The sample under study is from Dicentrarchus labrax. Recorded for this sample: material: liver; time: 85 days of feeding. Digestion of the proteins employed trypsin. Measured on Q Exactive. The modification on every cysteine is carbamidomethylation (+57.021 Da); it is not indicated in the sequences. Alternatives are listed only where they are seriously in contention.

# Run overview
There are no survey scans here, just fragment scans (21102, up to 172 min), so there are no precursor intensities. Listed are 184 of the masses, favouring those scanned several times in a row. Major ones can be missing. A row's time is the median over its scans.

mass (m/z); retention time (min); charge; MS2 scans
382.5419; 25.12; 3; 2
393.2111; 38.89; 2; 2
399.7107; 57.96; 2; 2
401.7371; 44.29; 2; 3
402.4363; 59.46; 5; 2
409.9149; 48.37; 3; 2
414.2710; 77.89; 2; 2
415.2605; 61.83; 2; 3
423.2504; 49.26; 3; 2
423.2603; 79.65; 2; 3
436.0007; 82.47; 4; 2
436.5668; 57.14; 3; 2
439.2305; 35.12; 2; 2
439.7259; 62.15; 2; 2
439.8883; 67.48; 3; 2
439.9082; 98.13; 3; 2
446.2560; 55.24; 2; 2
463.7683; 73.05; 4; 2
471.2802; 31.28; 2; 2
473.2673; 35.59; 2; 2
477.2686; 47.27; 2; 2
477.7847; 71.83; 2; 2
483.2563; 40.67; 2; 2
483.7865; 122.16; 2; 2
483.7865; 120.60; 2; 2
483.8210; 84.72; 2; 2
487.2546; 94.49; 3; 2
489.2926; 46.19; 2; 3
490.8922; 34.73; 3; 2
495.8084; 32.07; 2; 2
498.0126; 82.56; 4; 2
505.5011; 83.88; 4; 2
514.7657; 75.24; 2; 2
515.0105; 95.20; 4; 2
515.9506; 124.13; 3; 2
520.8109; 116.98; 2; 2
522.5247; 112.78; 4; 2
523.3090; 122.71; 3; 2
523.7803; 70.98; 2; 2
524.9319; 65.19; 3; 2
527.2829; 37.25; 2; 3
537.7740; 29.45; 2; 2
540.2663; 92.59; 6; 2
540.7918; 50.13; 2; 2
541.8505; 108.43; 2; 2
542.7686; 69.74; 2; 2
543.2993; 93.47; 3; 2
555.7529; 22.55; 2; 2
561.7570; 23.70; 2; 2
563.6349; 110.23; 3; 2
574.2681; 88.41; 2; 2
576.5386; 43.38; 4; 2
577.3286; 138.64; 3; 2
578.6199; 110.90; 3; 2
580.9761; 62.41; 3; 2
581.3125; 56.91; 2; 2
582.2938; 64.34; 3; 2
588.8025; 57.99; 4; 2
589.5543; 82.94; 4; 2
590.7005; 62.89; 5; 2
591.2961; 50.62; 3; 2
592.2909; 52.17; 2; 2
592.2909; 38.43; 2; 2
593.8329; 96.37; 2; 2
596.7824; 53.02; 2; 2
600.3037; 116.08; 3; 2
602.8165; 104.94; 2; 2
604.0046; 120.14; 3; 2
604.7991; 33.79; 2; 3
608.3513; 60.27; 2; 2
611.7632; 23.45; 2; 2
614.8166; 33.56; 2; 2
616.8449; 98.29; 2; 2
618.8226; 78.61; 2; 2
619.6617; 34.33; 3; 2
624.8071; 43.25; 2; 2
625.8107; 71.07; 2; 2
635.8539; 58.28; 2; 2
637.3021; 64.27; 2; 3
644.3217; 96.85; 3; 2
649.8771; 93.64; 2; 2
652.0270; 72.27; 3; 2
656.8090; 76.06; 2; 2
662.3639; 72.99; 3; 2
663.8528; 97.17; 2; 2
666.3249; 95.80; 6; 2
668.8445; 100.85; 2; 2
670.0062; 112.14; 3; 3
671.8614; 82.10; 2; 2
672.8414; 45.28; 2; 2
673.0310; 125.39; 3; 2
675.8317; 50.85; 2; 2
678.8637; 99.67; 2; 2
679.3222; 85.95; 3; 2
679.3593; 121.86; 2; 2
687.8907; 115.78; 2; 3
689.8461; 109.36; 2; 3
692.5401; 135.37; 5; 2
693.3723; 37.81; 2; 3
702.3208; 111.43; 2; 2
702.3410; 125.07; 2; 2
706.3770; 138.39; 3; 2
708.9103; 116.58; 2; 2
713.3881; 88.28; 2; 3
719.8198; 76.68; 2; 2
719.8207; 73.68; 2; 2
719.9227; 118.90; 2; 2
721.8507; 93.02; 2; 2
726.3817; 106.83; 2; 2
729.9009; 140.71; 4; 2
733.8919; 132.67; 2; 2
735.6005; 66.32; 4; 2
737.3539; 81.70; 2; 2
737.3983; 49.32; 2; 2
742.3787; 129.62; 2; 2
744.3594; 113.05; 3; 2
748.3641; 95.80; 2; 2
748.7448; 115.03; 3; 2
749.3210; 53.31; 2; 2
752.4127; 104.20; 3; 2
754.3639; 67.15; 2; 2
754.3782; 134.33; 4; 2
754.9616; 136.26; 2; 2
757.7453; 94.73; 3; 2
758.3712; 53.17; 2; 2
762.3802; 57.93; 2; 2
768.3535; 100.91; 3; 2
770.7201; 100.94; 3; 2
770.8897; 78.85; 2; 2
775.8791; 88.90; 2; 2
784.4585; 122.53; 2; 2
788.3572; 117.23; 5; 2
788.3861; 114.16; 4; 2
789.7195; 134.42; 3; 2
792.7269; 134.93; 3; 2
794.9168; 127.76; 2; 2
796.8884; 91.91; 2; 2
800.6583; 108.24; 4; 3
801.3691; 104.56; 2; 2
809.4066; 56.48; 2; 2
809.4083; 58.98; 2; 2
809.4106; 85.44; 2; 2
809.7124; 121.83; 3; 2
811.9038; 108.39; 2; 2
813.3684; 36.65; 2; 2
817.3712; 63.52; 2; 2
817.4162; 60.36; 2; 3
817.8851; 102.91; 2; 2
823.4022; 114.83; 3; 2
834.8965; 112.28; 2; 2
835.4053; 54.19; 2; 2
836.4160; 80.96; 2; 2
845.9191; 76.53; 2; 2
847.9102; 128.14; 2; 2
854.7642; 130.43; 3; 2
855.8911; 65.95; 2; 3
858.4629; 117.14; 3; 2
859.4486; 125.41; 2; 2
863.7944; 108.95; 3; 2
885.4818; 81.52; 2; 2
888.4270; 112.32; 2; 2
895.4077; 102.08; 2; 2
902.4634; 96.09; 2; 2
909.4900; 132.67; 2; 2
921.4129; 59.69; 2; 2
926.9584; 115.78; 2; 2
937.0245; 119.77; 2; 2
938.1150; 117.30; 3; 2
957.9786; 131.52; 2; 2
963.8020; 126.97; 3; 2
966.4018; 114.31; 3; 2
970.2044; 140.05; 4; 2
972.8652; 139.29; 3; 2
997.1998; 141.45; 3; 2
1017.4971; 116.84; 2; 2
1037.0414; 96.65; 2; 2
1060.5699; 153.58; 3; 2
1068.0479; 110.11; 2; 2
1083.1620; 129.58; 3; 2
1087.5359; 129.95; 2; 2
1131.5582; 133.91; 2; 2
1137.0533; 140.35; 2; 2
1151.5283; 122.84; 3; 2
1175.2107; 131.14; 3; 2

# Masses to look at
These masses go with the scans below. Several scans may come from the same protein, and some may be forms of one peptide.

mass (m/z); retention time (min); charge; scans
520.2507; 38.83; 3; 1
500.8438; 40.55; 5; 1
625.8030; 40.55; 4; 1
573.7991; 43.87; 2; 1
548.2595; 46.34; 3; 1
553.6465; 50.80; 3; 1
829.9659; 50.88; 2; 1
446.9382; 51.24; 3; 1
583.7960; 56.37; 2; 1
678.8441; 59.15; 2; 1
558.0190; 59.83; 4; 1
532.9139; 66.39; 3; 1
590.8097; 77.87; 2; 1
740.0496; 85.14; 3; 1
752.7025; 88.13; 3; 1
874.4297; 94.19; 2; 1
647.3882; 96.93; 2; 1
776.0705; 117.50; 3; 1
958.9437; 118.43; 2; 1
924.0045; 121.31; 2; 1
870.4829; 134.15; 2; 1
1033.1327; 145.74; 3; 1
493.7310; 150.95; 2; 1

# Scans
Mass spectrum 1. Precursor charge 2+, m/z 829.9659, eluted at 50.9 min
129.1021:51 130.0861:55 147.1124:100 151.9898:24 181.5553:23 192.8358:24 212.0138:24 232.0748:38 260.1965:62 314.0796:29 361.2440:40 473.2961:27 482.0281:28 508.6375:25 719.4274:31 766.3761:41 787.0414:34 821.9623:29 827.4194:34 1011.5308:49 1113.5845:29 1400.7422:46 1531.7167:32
Annotation:
y1+	147.1124
y2+	260.1965
y3+	361.2440
y7+	719.4274
b2+	232.0748
b8+	827.4194
b10+	1011.5308
y1-H2O+	129.1021
y1-NH3+	130.0861
Best hit: ACGVSRPVIATSVTIK
Confidence: good
Protein: NHP2-like protein 1 (snu13b, A0A8C4FFH1)

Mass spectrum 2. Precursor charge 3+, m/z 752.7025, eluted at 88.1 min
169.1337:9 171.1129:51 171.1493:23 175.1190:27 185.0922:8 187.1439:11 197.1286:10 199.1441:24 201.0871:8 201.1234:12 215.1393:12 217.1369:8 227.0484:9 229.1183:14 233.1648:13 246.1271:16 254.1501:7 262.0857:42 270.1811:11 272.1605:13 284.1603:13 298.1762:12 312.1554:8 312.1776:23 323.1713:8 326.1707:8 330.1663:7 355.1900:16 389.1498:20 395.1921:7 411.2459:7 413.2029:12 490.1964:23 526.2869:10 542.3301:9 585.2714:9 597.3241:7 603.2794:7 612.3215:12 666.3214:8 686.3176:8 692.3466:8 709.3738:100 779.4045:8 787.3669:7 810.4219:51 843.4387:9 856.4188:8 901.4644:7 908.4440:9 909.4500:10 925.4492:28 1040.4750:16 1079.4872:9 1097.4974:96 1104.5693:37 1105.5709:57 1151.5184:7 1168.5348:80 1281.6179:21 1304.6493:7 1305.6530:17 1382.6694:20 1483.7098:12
Annotation:
y1+	175.1190
y2+	312.1776
y3+	411.2459
y5+	612.3215
y6+	709.3738
y6++	355.1900
y7+	810.4219
y8+	925.4492
y9+	1040.4750
y10+	1097.4974
y11+	1168.5348
y12+	1281.6179
y13+	1382.6694
y14+	1483.7098
y16++	856.4188
b2+	171.1129
b3+	272.1605
y6-NH3+	692.3466
y10-H2O+	1079.4872
y11-NH3+	1151.5184
b3-H2O+	254.1501
internal-PS	185.0922
internal-LT-CO	187.1439
internal-LT-H2O	197.1286
internal-VT	201.1234
internal-LT	215.1393
internal-ID	229.1183
internal-TC	262.0857
internal-DLT-H2O	312.1554
internal-DLT	330.1663
internal-CID	389.1498
internal-TCID	490.1964
Best hit: AVTCIDLTTLAGDDTPSNVHR
Confidence: firm
Protein: Deoxyribose-phosphate aldolase (A0A8P4KMP5)

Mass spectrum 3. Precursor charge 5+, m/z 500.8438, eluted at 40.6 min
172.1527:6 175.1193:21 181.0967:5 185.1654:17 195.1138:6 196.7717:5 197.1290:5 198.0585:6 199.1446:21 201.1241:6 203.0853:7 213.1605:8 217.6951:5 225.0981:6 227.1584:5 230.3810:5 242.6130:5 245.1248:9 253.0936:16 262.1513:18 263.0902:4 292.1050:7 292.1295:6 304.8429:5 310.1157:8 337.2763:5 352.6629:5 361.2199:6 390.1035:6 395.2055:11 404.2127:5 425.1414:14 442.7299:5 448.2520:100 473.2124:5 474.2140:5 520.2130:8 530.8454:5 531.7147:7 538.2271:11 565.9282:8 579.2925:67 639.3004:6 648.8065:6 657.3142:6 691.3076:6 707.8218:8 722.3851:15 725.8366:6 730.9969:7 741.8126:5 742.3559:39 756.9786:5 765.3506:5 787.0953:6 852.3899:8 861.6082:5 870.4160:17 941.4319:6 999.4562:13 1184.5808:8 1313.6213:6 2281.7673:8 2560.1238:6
Annotation:
y1+	175.1193
y2+	262.1513
y3+	361.2199
y4+	448.2520
y5+	579.2925
y6+	742.3559
y7+	870.4160
y8+	999.4562
y10+	1184.5808
y11+	1313.6213
y11++	657.3142
y12++	725.8366
b2+	199.1446
y2-NH3+	245.1248
internal-VL-CO	185.1654
internal-VL	213.1605
internal-SH	225.0981
internal-DH	253.0936
internal-QY	292.1295
internal-GDH	310.1157
internal-GDHD	425.1414
Best hit: VVLGDHDINSHEGKEQYMSVSR
Confidence: firm
Protein: pancreatic elastase (ELA3, E6ZF37)

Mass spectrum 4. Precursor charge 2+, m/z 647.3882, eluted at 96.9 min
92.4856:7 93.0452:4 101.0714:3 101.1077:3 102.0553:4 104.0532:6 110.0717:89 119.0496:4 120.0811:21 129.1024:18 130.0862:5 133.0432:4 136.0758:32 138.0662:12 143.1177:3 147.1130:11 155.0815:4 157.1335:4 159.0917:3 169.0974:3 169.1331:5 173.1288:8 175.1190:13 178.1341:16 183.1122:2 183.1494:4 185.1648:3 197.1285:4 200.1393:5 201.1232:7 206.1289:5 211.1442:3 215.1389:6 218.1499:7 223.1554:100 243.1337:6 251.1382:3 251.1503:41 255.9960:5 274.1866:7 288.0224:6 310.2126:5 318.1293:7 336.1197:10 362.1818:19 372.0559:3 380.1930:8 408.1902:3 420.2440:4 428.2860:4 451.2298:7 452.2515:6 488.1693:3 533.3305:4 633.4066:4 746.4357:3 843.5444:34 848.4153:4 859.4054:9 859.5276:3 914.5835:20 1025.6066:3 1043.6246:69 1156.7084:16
Annotation:
y1+	175.1190
y5+	633.4066
y7+	843.5444
y8+	914.5835
y9+	1043.6246
y10+	1156.7084
b2+	251.1503
b3+	380.1930
b4+	451.2298
y9-H2O+	1025.6066
b3-H2O+	362.1818
a2+	223.1554
internal-AP	169.0974
internal-PL-CO	183.1494
internal-PL	211.1442
internal-IE-CO	215.1389
internal-IE	243.1337
internal-PLV	310.2126
immonium E	102.0553
immonium H	110.0717
immonium F	120.0811
Best hit: HIEAPLVFVIR
Confidence: firm
Protein: Methyltransferase type 11 domain-containing protein (A0A8P4K567)

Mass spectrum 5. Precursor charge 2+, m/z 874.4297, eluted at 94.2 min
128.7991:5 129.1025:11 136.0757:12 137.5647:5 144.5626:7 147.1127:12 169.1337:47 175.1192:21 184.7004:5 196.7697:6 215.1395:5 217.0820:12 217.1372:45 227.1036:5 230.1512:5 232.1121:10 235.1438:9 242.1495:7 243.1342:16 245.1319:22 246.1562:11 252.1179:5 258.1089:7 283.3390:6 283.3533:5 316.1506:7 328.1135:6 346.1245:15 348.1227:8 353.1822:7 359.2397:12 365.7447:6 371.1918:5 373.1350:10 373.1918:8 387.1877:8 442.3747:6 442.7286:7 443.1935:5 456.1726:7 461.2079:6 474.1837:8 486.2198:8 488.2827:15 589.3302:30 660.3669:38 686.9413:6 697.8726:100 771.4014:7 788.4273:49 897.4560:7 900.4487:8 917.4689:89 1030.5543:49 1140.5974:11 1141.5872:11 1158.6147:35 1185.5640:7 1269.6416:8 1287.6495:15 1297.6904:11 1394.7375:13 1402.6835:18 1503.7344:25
Annotation:
y1+	175.1192
y2+	246.1562
y3+	359.2397
y4+	488.2827
y5+	589.3302
y6+	660.3669
y7+	788.4273
y8+	917.4689
y9+	1030.5543
y10+	1158.6147
y11+	1287.6495
y12+	1402.6835
y13+	1503.7344
b2+	245.1319
b4+	461.2079
y7-NH3+	771.4014
y8-NH3+	900.4487
y10-H2O+	1140.5974
y10-NH3+	1141.5872
y11-H2O+	1269.6416
b4-H2O+	443.1935
a2+	217.1372
internal-LE-CO	215.1395
internal-TD	217.0820
internal-QL	242.1495
internal-LE	243.1342
internal-EQ	258.1089
internal-TDE-H2O	328.1135
internal-TDE	346.1245
internal-MTD	348.1227
internal-EQL-H2O	353.1822
internal-EQL	371.1918
internal-DEQ	373.1350
internal-TDEQ	474.1837
internal-DEQL	486.2198
Best hit: LMTDEQLEQATELAR
Confidence: firm
Protein: Mitochondrial ribosomal protein S22 (mrps22, A0A8C4HUK2)

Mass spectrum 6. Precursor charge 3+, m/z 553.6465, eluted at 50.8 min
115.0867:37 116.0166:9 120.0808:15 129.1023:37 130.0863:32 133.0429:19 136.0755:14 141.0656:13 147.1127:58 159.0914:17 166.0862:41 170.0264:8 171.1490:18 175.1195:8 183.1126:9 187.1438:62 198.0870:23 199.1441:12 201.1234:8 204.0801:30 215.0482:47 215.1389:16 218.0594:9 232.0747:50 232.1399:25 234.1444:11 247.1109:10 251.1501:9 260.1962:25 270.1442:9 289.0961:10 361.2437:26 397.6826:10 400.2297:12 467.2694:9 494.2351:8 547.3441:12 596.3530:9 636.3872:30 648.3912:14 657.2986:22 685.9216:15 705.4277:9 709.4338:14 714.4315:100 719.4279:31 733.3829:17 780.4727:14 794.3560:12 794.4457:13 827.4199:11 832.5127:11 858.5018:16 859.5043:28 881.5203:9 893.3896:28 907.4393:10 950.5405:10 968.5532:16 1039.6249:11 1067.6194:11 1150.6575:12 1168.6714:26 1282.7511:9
Same neutral mass as scan 1, in a different charge state and at about the same time. Recurring here: scan 1's b2+, b8+, y1+, y2+, y3+ and y7+.
Annotation:
y1+	147.1127
y2+	260.1962
y3+	361.2437
y5+	547.3441
y6+	648.3912
y7+	719.4279
y8+	832.5127
y12++	636.3872
y13++	685.9216
y14++	714.4315
y15++	794.4457
b2+	232.0747
b3+	289.0961
b8+	827.4199
y1-H2O+	129.1023
y1-NH3+	130.0863
y14-H2O++	705.4277
a2+	204.0801
internal-GVSR	400.2297
immonium C(cam)	133.0429
Best hit: ACGVSRPVIATSVTIK
Confidence: firm
Protein: NHP2-like protein 1 (snu13b, A0A8C4FFH1)

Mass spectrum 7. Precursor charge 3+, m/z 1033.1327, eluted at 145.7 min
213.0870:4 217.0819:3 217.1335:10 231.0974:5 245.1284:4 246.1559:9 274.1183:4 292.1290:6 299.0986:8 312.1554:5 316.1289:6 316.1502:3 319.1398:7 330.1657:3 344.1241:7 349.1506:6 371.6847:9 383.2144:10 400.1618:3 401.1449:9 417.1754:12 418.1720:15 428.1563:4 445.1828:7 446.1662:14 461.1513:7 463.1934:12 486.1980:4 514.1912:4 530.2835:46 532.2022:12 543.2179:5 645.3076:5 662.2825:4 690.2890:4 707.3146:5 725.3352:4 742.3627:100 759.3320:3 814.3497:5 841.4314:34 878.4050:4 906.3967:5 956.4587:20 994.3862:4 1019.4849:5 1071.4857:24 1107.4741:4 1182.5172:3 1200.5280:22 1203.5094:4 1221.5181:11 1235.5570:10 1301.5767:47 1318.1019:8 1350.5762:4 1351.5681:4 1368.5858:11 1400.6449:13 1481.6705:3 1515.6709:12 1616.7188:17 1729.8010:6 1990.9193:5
Annotation:
y2+	246.1559
y3+	383.2144
y4+	530.2835
y5+	645.3076
y6+	742.3627
y6++	371.6847
y7+	841.4314
y8+	956.4587
y9+	1071.4857
y10+	1200.5280
y11+	1301.5767
y12+	1400.6449
y13+	1515.6709
y14+	1616.7188
y15+	1729.8010
y18+	1990.9193
y24++	1318.1019
b3+	292.1290
b4+	349.1506
b5+	463.1934
b7+	707.3146
b10+	994.3862
b11+	1107.4741
b13+	1221.5181
b14+	1368.5858
b15+	1481.6705
y6-NH3+	725.3352
y10-H2O+	1182.5172
b3-H2O+	274.1183
b5-H2O+	445.1828
b5-NH3+	446.1662
b6-NH3+	543.2179
b7-NH3+	690.2890
b13-H2O+	1203.5094
b14-H2O+	1350.5762
b14-NH3+	1351.5681
internal-PD	213.0870
internal-TD	217.0819
internal-PF-CO	217.1335
internal-TE	231.0974
internal-PF	245.1284
internal-DVP	312.1554
internal-TDV	316.1502
internal-FGN	319.1398
internal-LTD	330.1657
internal-DFH	400.1618
internal-PFGD	417.1754
internal-TEDD	461.1513
internal-PFGDD	532.2022
Best hit: SGFGNPFGDDLGGFLTDVTEDDVPDFHAR
Confidence: firm
Protein: Fibrinogen C-terminal domain-containing protein (fga, A0A8C4DM08)

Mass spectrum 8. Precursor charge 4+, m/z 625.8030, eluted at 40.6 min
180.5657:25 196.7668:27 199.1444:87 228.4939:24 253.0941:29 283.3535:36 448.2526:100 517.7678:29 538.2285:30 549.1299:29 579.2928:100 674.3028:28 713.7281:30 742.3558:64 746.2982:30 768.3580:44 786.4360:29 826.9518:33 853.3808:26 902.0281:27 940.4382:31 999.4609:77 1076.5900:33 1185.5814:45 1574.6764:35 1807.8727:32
Same neutral mass as scan 3, at another charge and at about the same time. The peaks in common include that scan's b2+, y4+, y5+, y6+ and y8+.
Annotation:
y4+	448.2526
y5+	579.2928
y6+	742.3558
y8+	999.4609
y16++	940.4382
b2+	199.1444
y7-NH3+	853.3808
internal-DH	253.0941
Best hit: VVLGDHDINSHEGKEQYMSVSR
Confidence: good
Protein: pancreatic elastase (ELA3, E6ZF37)

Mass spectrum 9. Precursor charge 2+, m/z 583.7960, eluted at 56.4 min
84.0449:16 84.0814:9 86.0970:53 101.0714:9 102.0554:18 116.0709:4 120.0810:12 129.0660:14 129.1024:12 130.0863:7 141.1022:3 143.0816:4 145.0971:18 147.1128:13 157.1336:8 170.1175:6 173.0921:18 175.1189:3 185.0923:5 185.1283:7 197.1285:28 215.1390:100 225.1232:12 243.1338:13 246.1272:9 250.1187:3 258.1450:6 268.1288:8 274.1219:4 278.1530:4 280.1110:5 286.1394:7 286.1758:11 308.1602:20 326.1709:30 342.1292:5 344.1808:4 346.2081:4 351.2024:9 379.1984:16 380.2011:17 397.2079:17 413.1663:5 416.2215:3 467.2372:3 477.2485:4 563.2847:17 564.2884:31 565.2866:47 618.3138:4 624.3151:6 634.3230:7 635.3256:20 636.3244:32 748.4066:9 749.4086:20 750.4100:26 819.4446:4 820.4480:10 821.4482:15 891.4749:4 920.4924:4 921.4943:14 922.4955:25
Annotation:
y1+	147.1128
y3+	346.2081
y4+	477.2485
y5+	624.3151
y1-H2O+	129.1024
y1-NH3+	130.0863
y2-NH3+	258.1450
b3-NH3+	342.1292
b4-NH3+	413.1663
a1+	101.0714
immonium E-H2O	84.0449
immonium K-NH3	84.0814
immonium L/I	86.0970
immonium E	102.0554
immonium F	120.0810
Best hit: QTEALFMAQK
Confidence: fair
Protein: E3 UFM1-protein ligase 1 (ufl1, A0A8C4GM53), if the peptide is right

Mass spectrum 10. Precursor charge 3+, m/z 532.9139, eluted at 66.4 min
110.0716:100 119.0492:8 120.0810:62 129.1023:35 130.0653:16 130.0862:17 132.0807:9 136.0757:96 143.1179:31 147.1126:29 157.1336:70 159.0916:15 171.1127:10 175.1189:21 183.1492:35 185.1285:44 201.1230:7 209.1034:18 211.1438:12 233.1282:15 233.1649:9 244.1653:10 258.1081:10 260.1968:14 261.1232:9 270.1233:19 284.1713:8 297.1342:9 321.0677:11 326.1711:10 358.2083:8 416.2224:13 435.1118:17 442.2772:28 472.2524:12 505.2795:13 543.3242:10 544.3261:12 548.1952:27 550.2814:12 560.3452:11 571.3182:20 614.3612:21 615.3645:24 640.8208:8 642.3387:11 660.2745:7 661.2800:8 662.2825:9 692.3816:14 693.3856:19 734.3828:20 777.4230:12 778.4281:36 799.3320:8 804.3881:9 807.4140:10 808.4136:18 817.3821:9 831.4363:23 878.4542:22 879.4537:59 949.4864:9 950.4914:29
Annotation:
y1+	147.1126
y2+	284.1713
y4+	472.2524
y5+	571.3182
y6+	734.3828
y7+	831.4363
y7++	416.2224
b2+	321.0677
b3+	435.1118
b4+	548.1952
y1-H2O+	129.1023
y1-NH3+	130.0862
immonium H	110.0716
immonium F	120.0810
immonium Y	136.0757
Best hit: CCNLFAPYVTSHK
Confidence: firm
Protein: Golgi resident protein GCP60 (acbd3, A0A8C4HJ37)

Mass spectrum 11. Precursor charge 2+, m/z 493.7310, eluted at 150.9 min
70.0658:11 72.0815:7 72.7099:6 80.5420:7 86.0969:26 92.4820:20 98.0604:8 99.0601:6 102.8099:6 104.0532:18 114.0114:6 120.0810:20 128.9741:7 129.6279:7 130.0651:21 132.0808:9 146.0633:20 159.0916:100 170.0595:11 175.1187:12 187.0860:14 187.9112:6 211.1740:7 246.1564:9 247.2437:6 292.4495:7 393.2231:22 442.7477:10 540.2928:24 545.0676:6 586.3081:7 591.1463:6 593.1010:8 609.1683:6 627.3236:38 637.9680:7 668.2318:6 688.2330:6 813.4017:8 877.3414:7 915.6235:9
Annotation:
y1+	175.1187
y2+	246.1564
y3+	393.2231
y4+	540.2928
y5+	627.3236
y6+	813.4017
a1+	146.0633
immonium M	104.0532
immonium F	120.0810
immonium W	159.0916
Best hit: [Acetyl]-MWSFFAR
Confidence: firm
Protein: N-terminal kinase-like protein (scyl1, A0A8C4EEH8)

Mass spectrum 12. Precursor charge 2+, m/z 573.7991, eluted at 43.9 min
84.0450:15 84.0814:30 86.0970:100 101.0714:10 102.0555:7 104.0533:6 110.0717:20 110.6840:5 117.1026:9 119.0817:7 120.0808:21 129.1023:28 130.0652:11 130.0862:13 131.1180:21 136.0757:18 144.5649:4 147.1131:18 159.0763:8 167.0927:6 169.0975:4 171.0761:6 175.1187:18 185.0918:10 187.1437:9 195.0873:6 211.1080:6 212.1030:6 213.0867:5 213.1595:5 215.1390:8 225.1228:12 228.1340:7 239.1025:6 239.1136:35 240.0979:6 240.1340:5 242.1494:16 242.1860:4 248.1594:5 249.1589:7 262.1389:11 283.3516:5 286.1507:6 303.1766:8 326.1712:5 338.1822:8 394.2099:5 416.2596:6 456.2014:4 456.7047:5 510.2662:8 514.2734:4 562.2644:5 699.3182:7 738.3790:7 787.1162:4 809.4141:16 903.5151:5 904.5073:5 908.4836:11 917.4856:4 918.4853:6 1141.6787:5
Annotation:
y1+	175.1187
y4+	510.2662
y6+	738.3790
y7+	809.4141
y8+	908.4836
b2+	239.1136
b3+	338.1822
y9-H2O++	514.2734
immonium L/I	86.0970
immonium H	110.0717
immonium F	120.0808
Best hit: THVALDFTSR
Confidence: firm
Protein: LLGL scribble cell polarity complex component 2 (llgl2, A0A8C4EP46)

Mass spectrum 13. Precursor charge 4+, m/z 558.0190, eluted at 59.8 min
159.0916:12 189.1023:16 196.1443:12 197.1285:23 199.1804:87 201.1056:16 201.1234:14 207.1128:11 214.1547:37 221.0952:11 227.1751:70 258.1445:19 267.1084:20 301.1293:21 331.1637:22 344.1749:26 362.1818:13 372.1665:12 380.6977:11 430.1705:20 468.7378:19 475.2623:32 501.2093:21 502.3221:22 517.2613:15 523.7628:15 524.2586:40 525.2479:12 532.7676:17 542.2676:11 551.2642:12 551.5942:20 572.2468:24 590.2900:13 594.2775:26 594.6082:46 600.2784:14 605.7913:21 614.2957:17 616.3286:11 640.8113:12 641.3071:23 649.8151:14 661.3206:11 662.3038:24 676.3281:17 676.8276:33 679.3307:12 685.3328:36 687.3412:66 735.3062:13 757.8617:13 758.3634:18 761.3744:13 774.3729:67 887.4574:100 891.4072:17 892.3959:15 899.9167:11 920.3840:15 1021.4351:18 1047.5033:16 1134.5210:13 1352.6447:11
Annotation:
y2+	221.0952
b4+	542.2676
b5+	679.3307
b8++	468.7378
b9++	532.7676
b10++	614.2957
b11++	649.8151
b12++	685.3328
b15++	899.9167
b15+++	600.2784
b4-H2O+	524.2586
b4-NH3+	525.2479
b5-H2O+	661.3206
b5-NH3+	662.3038
b5-H2O++	331.1637
b6-NH3+	761.3744
b6-H2O++	380.6977
b9-NH3+	1047.5033
b9-H2O++	523.7628
b10-NH3++	605.7913
b11-H2O++	640.8113
b11-NH3++	641.3071
b12-NH3+	1352.6447
b12-H2O++	676.3281
b12-NH3++	676.8276
b13-H2O++	757.8617
b13-NH3++	758.3634
b15-NH3++	891.4072
a2+	214.1547
internal-VTG	258.1445
internal-AYH	372.1665
internal-YHE	430.1705
internal-AYHE	501.2093
Best hit: QIYHHVTGQYAAYHELPMA
Confidence: firm
Protein: Deoxyribose-phosphate aldolase (A0A8P4KMP5)
Probably co-isolated: LIISPDGGVSR, charge 2, m/z 557.32; its peaks: b2+ 227.1751, y5+ 475.2623, y6+ 590.2900, y7+ 687.3412, y8+ 774.3729, y9+ 887.4574

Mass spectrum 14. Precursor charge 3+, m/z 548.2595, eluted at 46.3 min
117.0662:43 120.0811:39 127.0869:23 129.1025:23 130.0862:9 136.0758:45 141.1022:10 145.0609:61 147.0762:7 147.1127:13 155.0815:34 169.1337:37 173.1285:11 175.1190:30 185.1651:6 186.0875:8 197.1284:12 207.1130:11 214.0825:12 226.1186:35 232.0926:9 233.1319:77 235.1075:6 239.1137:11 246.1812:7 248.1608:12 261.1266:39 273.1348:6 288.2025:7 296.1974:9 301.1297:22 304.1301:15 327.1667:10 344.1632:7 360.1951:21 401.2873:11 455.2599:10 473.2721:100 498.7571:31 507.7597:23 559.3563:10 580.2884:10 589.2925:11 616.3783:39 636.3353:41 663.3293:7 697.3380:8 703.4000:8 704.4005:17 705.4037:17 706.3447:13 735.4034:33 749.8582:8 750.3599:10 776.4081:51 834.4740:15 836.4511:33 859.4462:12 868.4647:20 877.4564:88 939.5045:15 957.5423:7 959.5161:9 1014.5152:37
Annotation:
y1+	175.1190
y2+	288.2025
y3+	401.2873
y5+	559.3563
y6+	616.3783
y7+	776.4081
y8+	877.4564
y9+	1014.5152
y9++	507.7597
y10++	589.2925
y12++	706.3447
y13++	749.8582
b2+	145.0609
b3+	232.0926
y8-H2O+	859.4462
y9-H2O++	498.7571
y10-H2O++	580.2884
y12-H2O++	697.3380
b3-H2O+	214.0825
a2+	117.0662
internal-SF-CO	207.1130
internal-SF	235.1075
internal-HT	239.1137
internal-YH-CO	273.1348
internal-YH	301.1297
immonium F	120.0811
immonium Y	136.0758
y13++ 13C	750.3599
Best hit: SGSSFYHTCGGTLIR
Confidence: firm
Protein: pancreatic elastase (ELA3, E6ZF37)
Probably co-isolated: M[Oxidation]LVVYPQTK, charge 2, m/z 547.80; its peaks: y1+ 147.1127, y2+ 248.1608, b2+ 261.1266, b3+ 360.1951, y4+ 473.2721, y5+ 636.3353, y6+ 735.4034, y7+ 834.4740

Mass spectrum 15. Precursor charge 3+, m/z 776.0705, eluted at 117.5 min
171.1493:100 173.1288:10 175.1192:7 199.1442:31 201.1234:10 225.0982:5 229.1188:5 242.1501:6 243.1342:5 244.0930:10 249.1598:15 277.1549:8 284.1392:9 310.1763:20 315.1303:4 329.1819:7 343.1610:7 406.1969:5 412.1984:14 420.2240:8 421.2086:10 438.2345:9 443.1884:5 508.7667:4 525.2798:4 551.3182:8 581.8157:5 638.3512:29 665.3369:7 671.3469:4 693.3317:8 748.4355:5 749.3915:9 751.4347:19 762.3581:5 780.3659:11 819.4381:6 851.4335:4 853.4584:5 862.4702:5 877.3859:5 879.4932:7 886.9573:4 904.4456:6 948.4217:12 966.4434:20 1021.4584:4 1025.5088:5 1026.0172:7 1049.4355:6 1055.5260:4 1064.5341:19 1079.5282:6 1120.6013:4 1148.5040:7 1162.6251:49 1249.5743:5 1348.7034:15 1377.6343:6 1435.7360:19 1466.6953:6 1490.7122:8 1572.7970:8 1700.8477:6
Annotation:
y2+	310.1763
y3+	438.2345
y4+	551.3182
y5+	638.3512
y6+	751.4347
y7+	879.4932
y9+	1162.6251
y9++	581.8157
y10+	1348.7034
y11+	1435.7360
y12+	1572.7970
y14+	1700.8477
y19++	1064.5341
b2+	199.1442
y3-H2O+	420.2240
y3-NH3+	421.2086
y7-NH3+	862.4702
y19-H2O++	1055.5260
a2+	171.1493
internal-IS-CO	173.1288
internal-IS	201.1234
internal-HS	225.0982
internal-QI	242.1501
internal-EI	243.1342
internal-GGE	244.0930
internal-WP	284.1392
internal-QIS	329.1819
internal-VGGE	343.1610
internal-PWQ	412.1984
internal-PWQI	525.2798
Best hit: VVGGEIAGAHSWPWQISLQYK
Confidence: firm
Protein: pancreatic elastase (ELA3, E6ZF37)

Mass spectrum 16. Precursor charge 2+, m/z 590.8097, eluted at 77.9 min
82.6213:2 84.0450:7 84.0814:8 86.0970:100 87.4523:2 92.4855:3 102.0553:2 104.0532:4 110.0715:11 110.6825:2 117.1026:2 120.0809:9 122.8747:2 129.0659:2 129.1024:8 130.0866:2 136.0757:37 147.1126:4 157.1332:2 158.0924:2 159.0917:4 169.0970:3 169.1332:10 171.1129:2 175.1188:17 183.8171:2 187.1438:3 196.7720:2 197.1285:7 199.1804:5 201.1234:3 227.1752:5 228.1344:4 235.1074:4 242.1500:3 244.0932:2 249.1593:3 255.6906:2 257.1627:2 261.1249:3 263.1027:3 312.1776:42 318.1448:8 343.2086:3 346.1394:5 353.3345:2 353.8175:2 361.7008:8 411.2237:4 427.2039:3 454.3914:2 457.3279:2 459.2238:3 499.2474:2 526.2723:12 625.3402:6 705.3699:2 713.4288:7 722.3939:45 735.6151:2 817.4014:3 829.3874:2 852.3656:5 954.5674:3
Annotation:
y1+	175.1188
y2+	312.1776
y3+	427.2039
y4+	526.2723
y5+	625.3402
y6+	722.3939
y6++	361.7008
b3+	346.1394
b4+	459.2238
y1-NH3+	158.0924
y6-NH3+	705.3699
a1+	84.0450
a3+	318.1448
internal-PV-CO	169.1332
internal-PV	197.1285
internal-AY	235.1074
internal-PVVD	411.2237
immonium L/I	86.0970
immonium H	110.0715
immonium Y	136.0757
Best hit: [Gln->pyro-Glu]-QAYLPVVDHR
Confidence: firm
Protein: pancreatic elastase (ELA3, E6ZF37)

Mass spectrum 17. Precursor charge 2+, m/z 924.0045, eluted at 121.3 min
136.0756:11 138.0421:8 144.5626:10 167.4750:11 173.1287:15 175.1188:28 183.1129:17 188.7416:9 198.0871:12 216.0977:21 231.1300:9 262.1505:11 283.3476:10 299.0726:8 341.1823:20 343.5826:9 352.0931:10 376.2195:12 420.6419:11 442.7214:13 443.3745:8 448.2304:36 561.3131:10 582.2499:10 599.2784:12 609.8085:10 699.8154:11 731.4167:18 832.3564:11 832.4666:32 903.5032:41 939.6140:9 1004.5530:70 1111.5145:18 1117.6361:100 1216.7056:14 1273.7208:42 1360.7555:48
Annotation:
y1+	175.1188
y2+	262.1505
y3+	448.2304
y4+	561.3131
y6+	731.4167
y7+	832.4666
y8+	903.5032
y9+	1004.5530
y10+	1117.6361
y11+	1216.7056
y12+	1273.7208
y13+	1360.7555
b2-H2O+	183.1129
b4-H2O+	341.1823
a2+	173.1287
internal-SQ-H2O	198.0871
internal-SQ	216.0977
Best hit: LSASQSGVLTATGLIWSR
Confidence: firm
Protein: Mitochondrial pyruvate carrier (A0A8C4F692)

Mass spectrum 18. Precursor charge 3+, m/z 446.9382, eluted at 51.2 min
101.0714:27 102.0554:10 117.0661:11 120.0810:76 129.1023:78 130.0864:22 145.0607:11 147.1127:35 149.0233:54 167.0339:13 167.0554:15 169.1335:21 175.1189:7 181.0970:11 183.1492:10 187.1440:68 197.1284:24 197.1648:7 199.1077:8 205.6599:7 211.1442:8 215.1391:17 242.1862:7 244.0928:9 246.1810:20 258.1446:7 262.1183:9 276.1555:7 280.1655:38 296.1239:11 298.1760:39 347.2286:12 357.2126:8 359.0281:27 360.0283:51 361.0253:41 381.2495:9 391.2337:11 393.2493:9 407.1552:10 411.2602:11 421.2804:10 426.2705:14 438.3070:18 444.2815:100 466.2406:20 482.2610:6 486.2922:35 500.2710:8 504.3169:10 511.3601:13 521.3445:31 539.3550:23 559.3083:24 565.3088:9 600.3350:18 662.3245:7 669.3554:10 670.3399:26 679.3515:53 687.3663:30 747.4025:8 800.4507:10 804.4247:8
Annotation: no assignments
Best hit: no reliable match

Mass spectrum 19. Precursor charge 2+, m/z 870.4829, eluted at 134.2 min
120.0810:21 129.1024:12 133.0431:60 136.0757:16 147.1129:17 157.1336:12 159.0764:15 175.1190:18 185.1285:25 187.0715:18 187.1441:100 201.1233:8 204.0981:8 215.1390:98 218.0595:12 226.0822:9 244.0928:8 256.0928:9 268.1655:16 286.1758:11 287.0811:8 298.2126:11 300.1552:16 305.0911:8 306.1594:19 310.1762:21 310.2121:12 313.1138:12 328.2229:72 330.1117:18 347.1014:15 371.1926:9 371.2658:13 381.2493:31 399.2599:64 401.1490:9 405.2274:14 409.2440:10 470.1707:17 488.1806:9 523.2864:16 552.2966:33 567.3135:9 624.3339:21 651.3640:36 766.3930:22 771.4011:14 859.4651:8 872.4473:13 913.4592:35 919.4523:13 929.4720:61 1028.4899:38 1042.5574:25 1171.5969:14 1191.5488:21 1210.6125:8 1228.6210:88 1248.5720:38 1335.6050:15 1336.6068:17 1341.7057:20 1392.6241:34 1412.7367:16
Annotation:
y1+	147.1129
y2+	310.1762
y3+	409.2440
y4+	523.2864
y5+	624.3339
y6+	771.4011
y7+	872.4473
y8+	929.4720
y9+	1042.5574
y10+	1171.5969
y11+	1228.6210
y12+	1341.7057
y13+	1412.7367
b2+	215.1390
b3+	328.2229
b4+	399.2599
y1-H2O+	129.1024
y11-H2O+	1210.6125
b3-H2O+	310.2121
b4-H2O+	381.2493
a2+	187.1441
a4+	371.2658
internal-LA-CO	157.1336
internal-GT	159.0764
internal-LA	185.1285
internal-GE	187.0715
internal-ILA	298.2126
internal-IGE	300.1552
internal-AIGE	371.1926
immonium F	120.0810
immonium Y	136.0757
Best hit: TILAIGELGTFTNVYK
Confidence: firm
Protein: Deoxyribose-phosphate aldolase (A0A8P4KMP5)

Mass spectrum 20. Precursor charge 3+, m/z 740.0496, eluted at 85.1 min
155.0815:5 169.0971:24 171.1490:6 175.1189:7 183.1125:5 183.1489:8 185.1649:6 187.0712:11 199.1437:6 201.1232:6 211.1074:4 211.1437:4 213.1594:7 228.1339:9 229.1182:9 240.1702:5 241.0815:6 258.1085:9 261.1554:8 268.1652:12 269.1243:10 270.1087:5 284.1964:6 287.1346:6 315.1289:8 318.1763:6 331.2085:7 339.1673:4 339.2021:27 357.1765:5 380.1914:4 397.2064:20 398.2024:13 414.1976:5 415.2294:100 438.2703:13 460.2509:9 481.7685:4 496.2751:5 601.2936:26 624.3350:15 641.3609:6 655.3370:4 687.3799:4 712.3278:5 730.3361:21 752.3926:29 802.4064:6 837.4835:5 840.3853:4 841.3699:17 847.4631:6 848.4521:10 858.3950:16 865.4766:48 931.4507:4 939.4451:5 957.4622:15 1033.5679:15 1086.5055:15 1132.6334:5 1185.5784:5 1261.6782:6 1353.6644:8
Annotation: no assignments
Best hit: no peptide assigned

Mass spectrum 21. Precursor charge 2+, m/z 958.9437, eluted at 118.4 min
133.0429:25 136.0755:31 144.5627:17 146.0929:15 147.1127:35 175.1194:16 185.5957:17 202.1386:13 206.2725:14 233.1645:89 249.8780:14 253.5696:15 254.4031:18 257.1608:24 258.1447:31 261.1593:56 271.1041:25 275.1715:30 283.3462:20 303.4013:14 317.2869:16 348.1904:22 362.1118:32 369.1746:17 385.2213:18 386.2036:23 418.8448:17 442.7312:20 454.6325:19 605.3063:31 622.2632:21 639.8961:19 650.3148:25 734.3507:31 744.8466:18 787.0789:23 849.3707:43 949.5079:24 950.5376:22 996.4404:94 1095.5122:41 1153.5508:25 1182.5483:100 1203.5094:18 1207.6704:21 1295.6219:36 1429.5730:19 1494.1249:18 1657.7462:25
Annotation:
y1+	147.1127
y2+	275.1715
y5+	605.3063
y6+	734.3507
y7+	849.3707
y8+	996.4404
y9+	1095.5122
y10+	1182.5483
y11+	1295.6219
b2+	261.1593
b3+	348.1904
b5+	622.2632
y2-H2O+	257.1608
y2-NH3+	258.1447
y3-H2O+	385.2213
y3-NH3+	386.2036
a2+	233.1645
internal-SNC	362.1118
immonium C(cam)	133.0429
Best hit: FISNCLSVFDEAMQQK
Confidence: firm
Protein: E3 UFM1-protein ligase 1 (ufl1, A0A8C4GM53)

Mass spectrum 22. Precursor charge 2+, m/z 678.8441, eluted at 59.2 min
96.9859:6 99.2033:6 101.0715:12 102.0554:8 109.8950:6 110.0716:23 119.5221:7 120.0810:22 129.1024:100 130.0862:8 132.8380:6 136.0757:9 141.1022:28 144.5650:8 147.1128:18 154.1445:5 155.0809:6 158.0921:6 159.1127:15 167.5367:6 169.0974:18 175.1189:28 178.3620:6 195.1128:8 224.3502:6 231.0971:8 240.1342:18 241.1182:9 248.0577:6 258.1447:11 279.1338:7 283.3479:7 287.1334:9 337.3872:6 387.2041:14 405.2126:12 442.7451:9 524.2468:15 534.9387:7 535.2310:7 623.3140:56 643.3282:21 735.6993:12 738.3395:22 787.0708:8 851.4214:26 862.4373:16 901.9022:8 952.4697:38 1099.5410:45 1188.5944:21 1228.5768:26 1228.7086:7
Annotation:
y1+	175.1189
y4+	524.2468
y5+	623.3140
y6+	738.3395
y7+	851.4214
y8+	952.4697
y9+	1099.5410
y10+	1228.5768
b2+	258.1447
b3+	405.2126
y1-NH3+	158.0921
y2-NH3+	287.1334
b2-H2O+	240.1342
b2-NH3+	241.1182
b3-H2O+	387.2041
immonium E	102.0554
immonium F	120.0810
immonium Y	136.0757
Best hit: KEFTIDVGYER
Confidence: firm
Protein: Actin-related protein 3 (LOC127366200, A0A8C4HAY6)

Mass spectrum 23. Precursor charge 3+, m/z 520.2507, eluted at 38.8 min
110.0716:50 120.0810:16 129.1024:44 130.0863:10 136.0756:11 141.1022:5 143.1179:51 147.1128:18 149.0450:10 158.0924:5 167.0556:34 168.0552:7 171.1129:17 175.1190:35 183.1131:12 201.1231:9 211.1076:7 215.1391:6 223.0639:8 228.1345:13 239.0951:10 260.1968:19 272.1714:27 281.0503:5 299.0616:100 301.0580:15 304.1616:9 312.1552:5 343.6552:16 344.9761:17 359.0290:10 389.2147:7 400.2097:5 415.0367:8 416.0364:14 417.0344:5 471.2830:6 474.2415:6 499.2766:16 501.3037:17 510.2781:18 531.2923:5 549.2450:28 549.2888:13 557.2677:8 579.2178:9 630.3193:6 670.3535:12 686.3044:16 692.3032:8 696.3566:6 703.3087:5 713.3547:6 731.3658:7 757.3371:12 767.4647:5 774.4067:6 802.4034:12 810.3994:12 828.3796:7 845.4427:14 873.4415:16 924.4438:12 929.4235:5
Annotation:
y1+	175.1190
y3+	389.2147
y4+	549.2450
y5+	686.3044
y5++	343.6552
y6+	757.3371
y7+	828.3796
y8+	929.4235
b3+	400.2097
b4+	499.2766
b5+	630.3193
b6+	731.3658
b7+	802.4034
b8+	873.4415
y1-NH3+	158.0924
b6-H2O+	713.3547
a4+	471.2830
a7+	774.4067
a8+	845.4427
immonium H	110.0716
Best hit: RGWVMTAAHCVDR
Confidence: firm
Protein: pancreatic elastase (ELA3, E6ZF37)

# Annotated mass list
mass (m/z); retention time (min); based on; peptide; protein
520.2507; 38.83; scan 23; RGWVMTAAHCVDR; ELA3
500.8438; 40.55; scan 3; VVLGDHDINSHEGKEQYMSVSR; ELA3
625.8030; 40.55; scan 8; VVLGDHDINSHEGKEQYMSVSR; ELA3
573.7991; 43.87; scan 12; THVALDFTSR; llgl2
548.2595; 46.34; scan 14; SGSSFYHTCGGTLIR; ELA3
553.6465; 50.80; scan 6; ACGVSRPVIATSVTIK; snu13b
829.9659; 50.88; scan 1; ACGVSRPVIATSVTIK; snu13b
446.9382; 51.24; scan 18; not assigned; -
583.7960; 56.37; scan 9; QTEALFMAQK (uncertain); ufl1, if the peptide is right
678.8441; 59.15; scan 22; KEFTIDVGYER; Actin-related protein 3 (A0A8C4HAY6)
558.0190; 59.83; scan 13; QIYHHVTGQYAAYHELPMA; Deoxyribose-phosphate aldolase (A0A8P4KMP5)
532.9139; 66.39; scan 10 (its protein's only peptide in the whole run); CCNLFAPYVTSHK; acbd3 (rests on one peptide)
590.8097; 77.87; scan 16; [Gln->pyro-Glu]-QAYLPVVDHR; ELA3
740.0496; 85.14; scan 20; not assigned; -
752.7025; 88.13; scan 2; AVTCIDLTTLAGDDTPSNVHR; Deoxyribose-phosphate aldolase (A0A8P4KMP5)
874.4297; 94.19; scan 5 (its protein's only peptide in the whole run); LMTDEQLEQATELAR; mrps22 (rests on one peptide)
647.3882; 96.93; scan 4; HIEAPLVFVIR; Methyltransferase type 11 domain-containing protein (A0A8P4K567)
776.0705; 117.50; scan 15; VVGGEIAGAHSWPWQISLQYK; ELA3
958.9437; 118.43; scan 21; FISNCLSVFDEAMQQK; ufl1
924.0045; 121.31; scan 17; LSASQSGVLTATGLIWSR; Mitochondrial pyruvate carrier (A0A8C4F692)
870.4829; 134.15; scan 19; TILAIGELGTFTNVYK; Deoxyribose-phosphate aldolase (A0A8P4KMP5)
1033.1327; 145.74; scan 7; SGFGNPFGDDLGGFLTDVTEDDVPDFHAR; fga
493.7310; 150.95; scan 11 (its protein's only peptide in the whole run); [Acetyl]-MWSFFAR; scyl1 (rests on one peptide)

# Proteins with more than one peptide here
- Scans 2, 13 and 19: 3 peptides of Deoxyribose-phosphate aldolase (A0A8P4KMP5). These scans cover residues 69-89, 208-223 and 319-337 of its 337 residues.
- Scans 3, 8, 14, 15, 16 and 23: 5 peptides of pancreatic elastase (ELA3, E6ZF37). These scans cover residues 34-82, 88-109 and 180-189 of its 286 residues.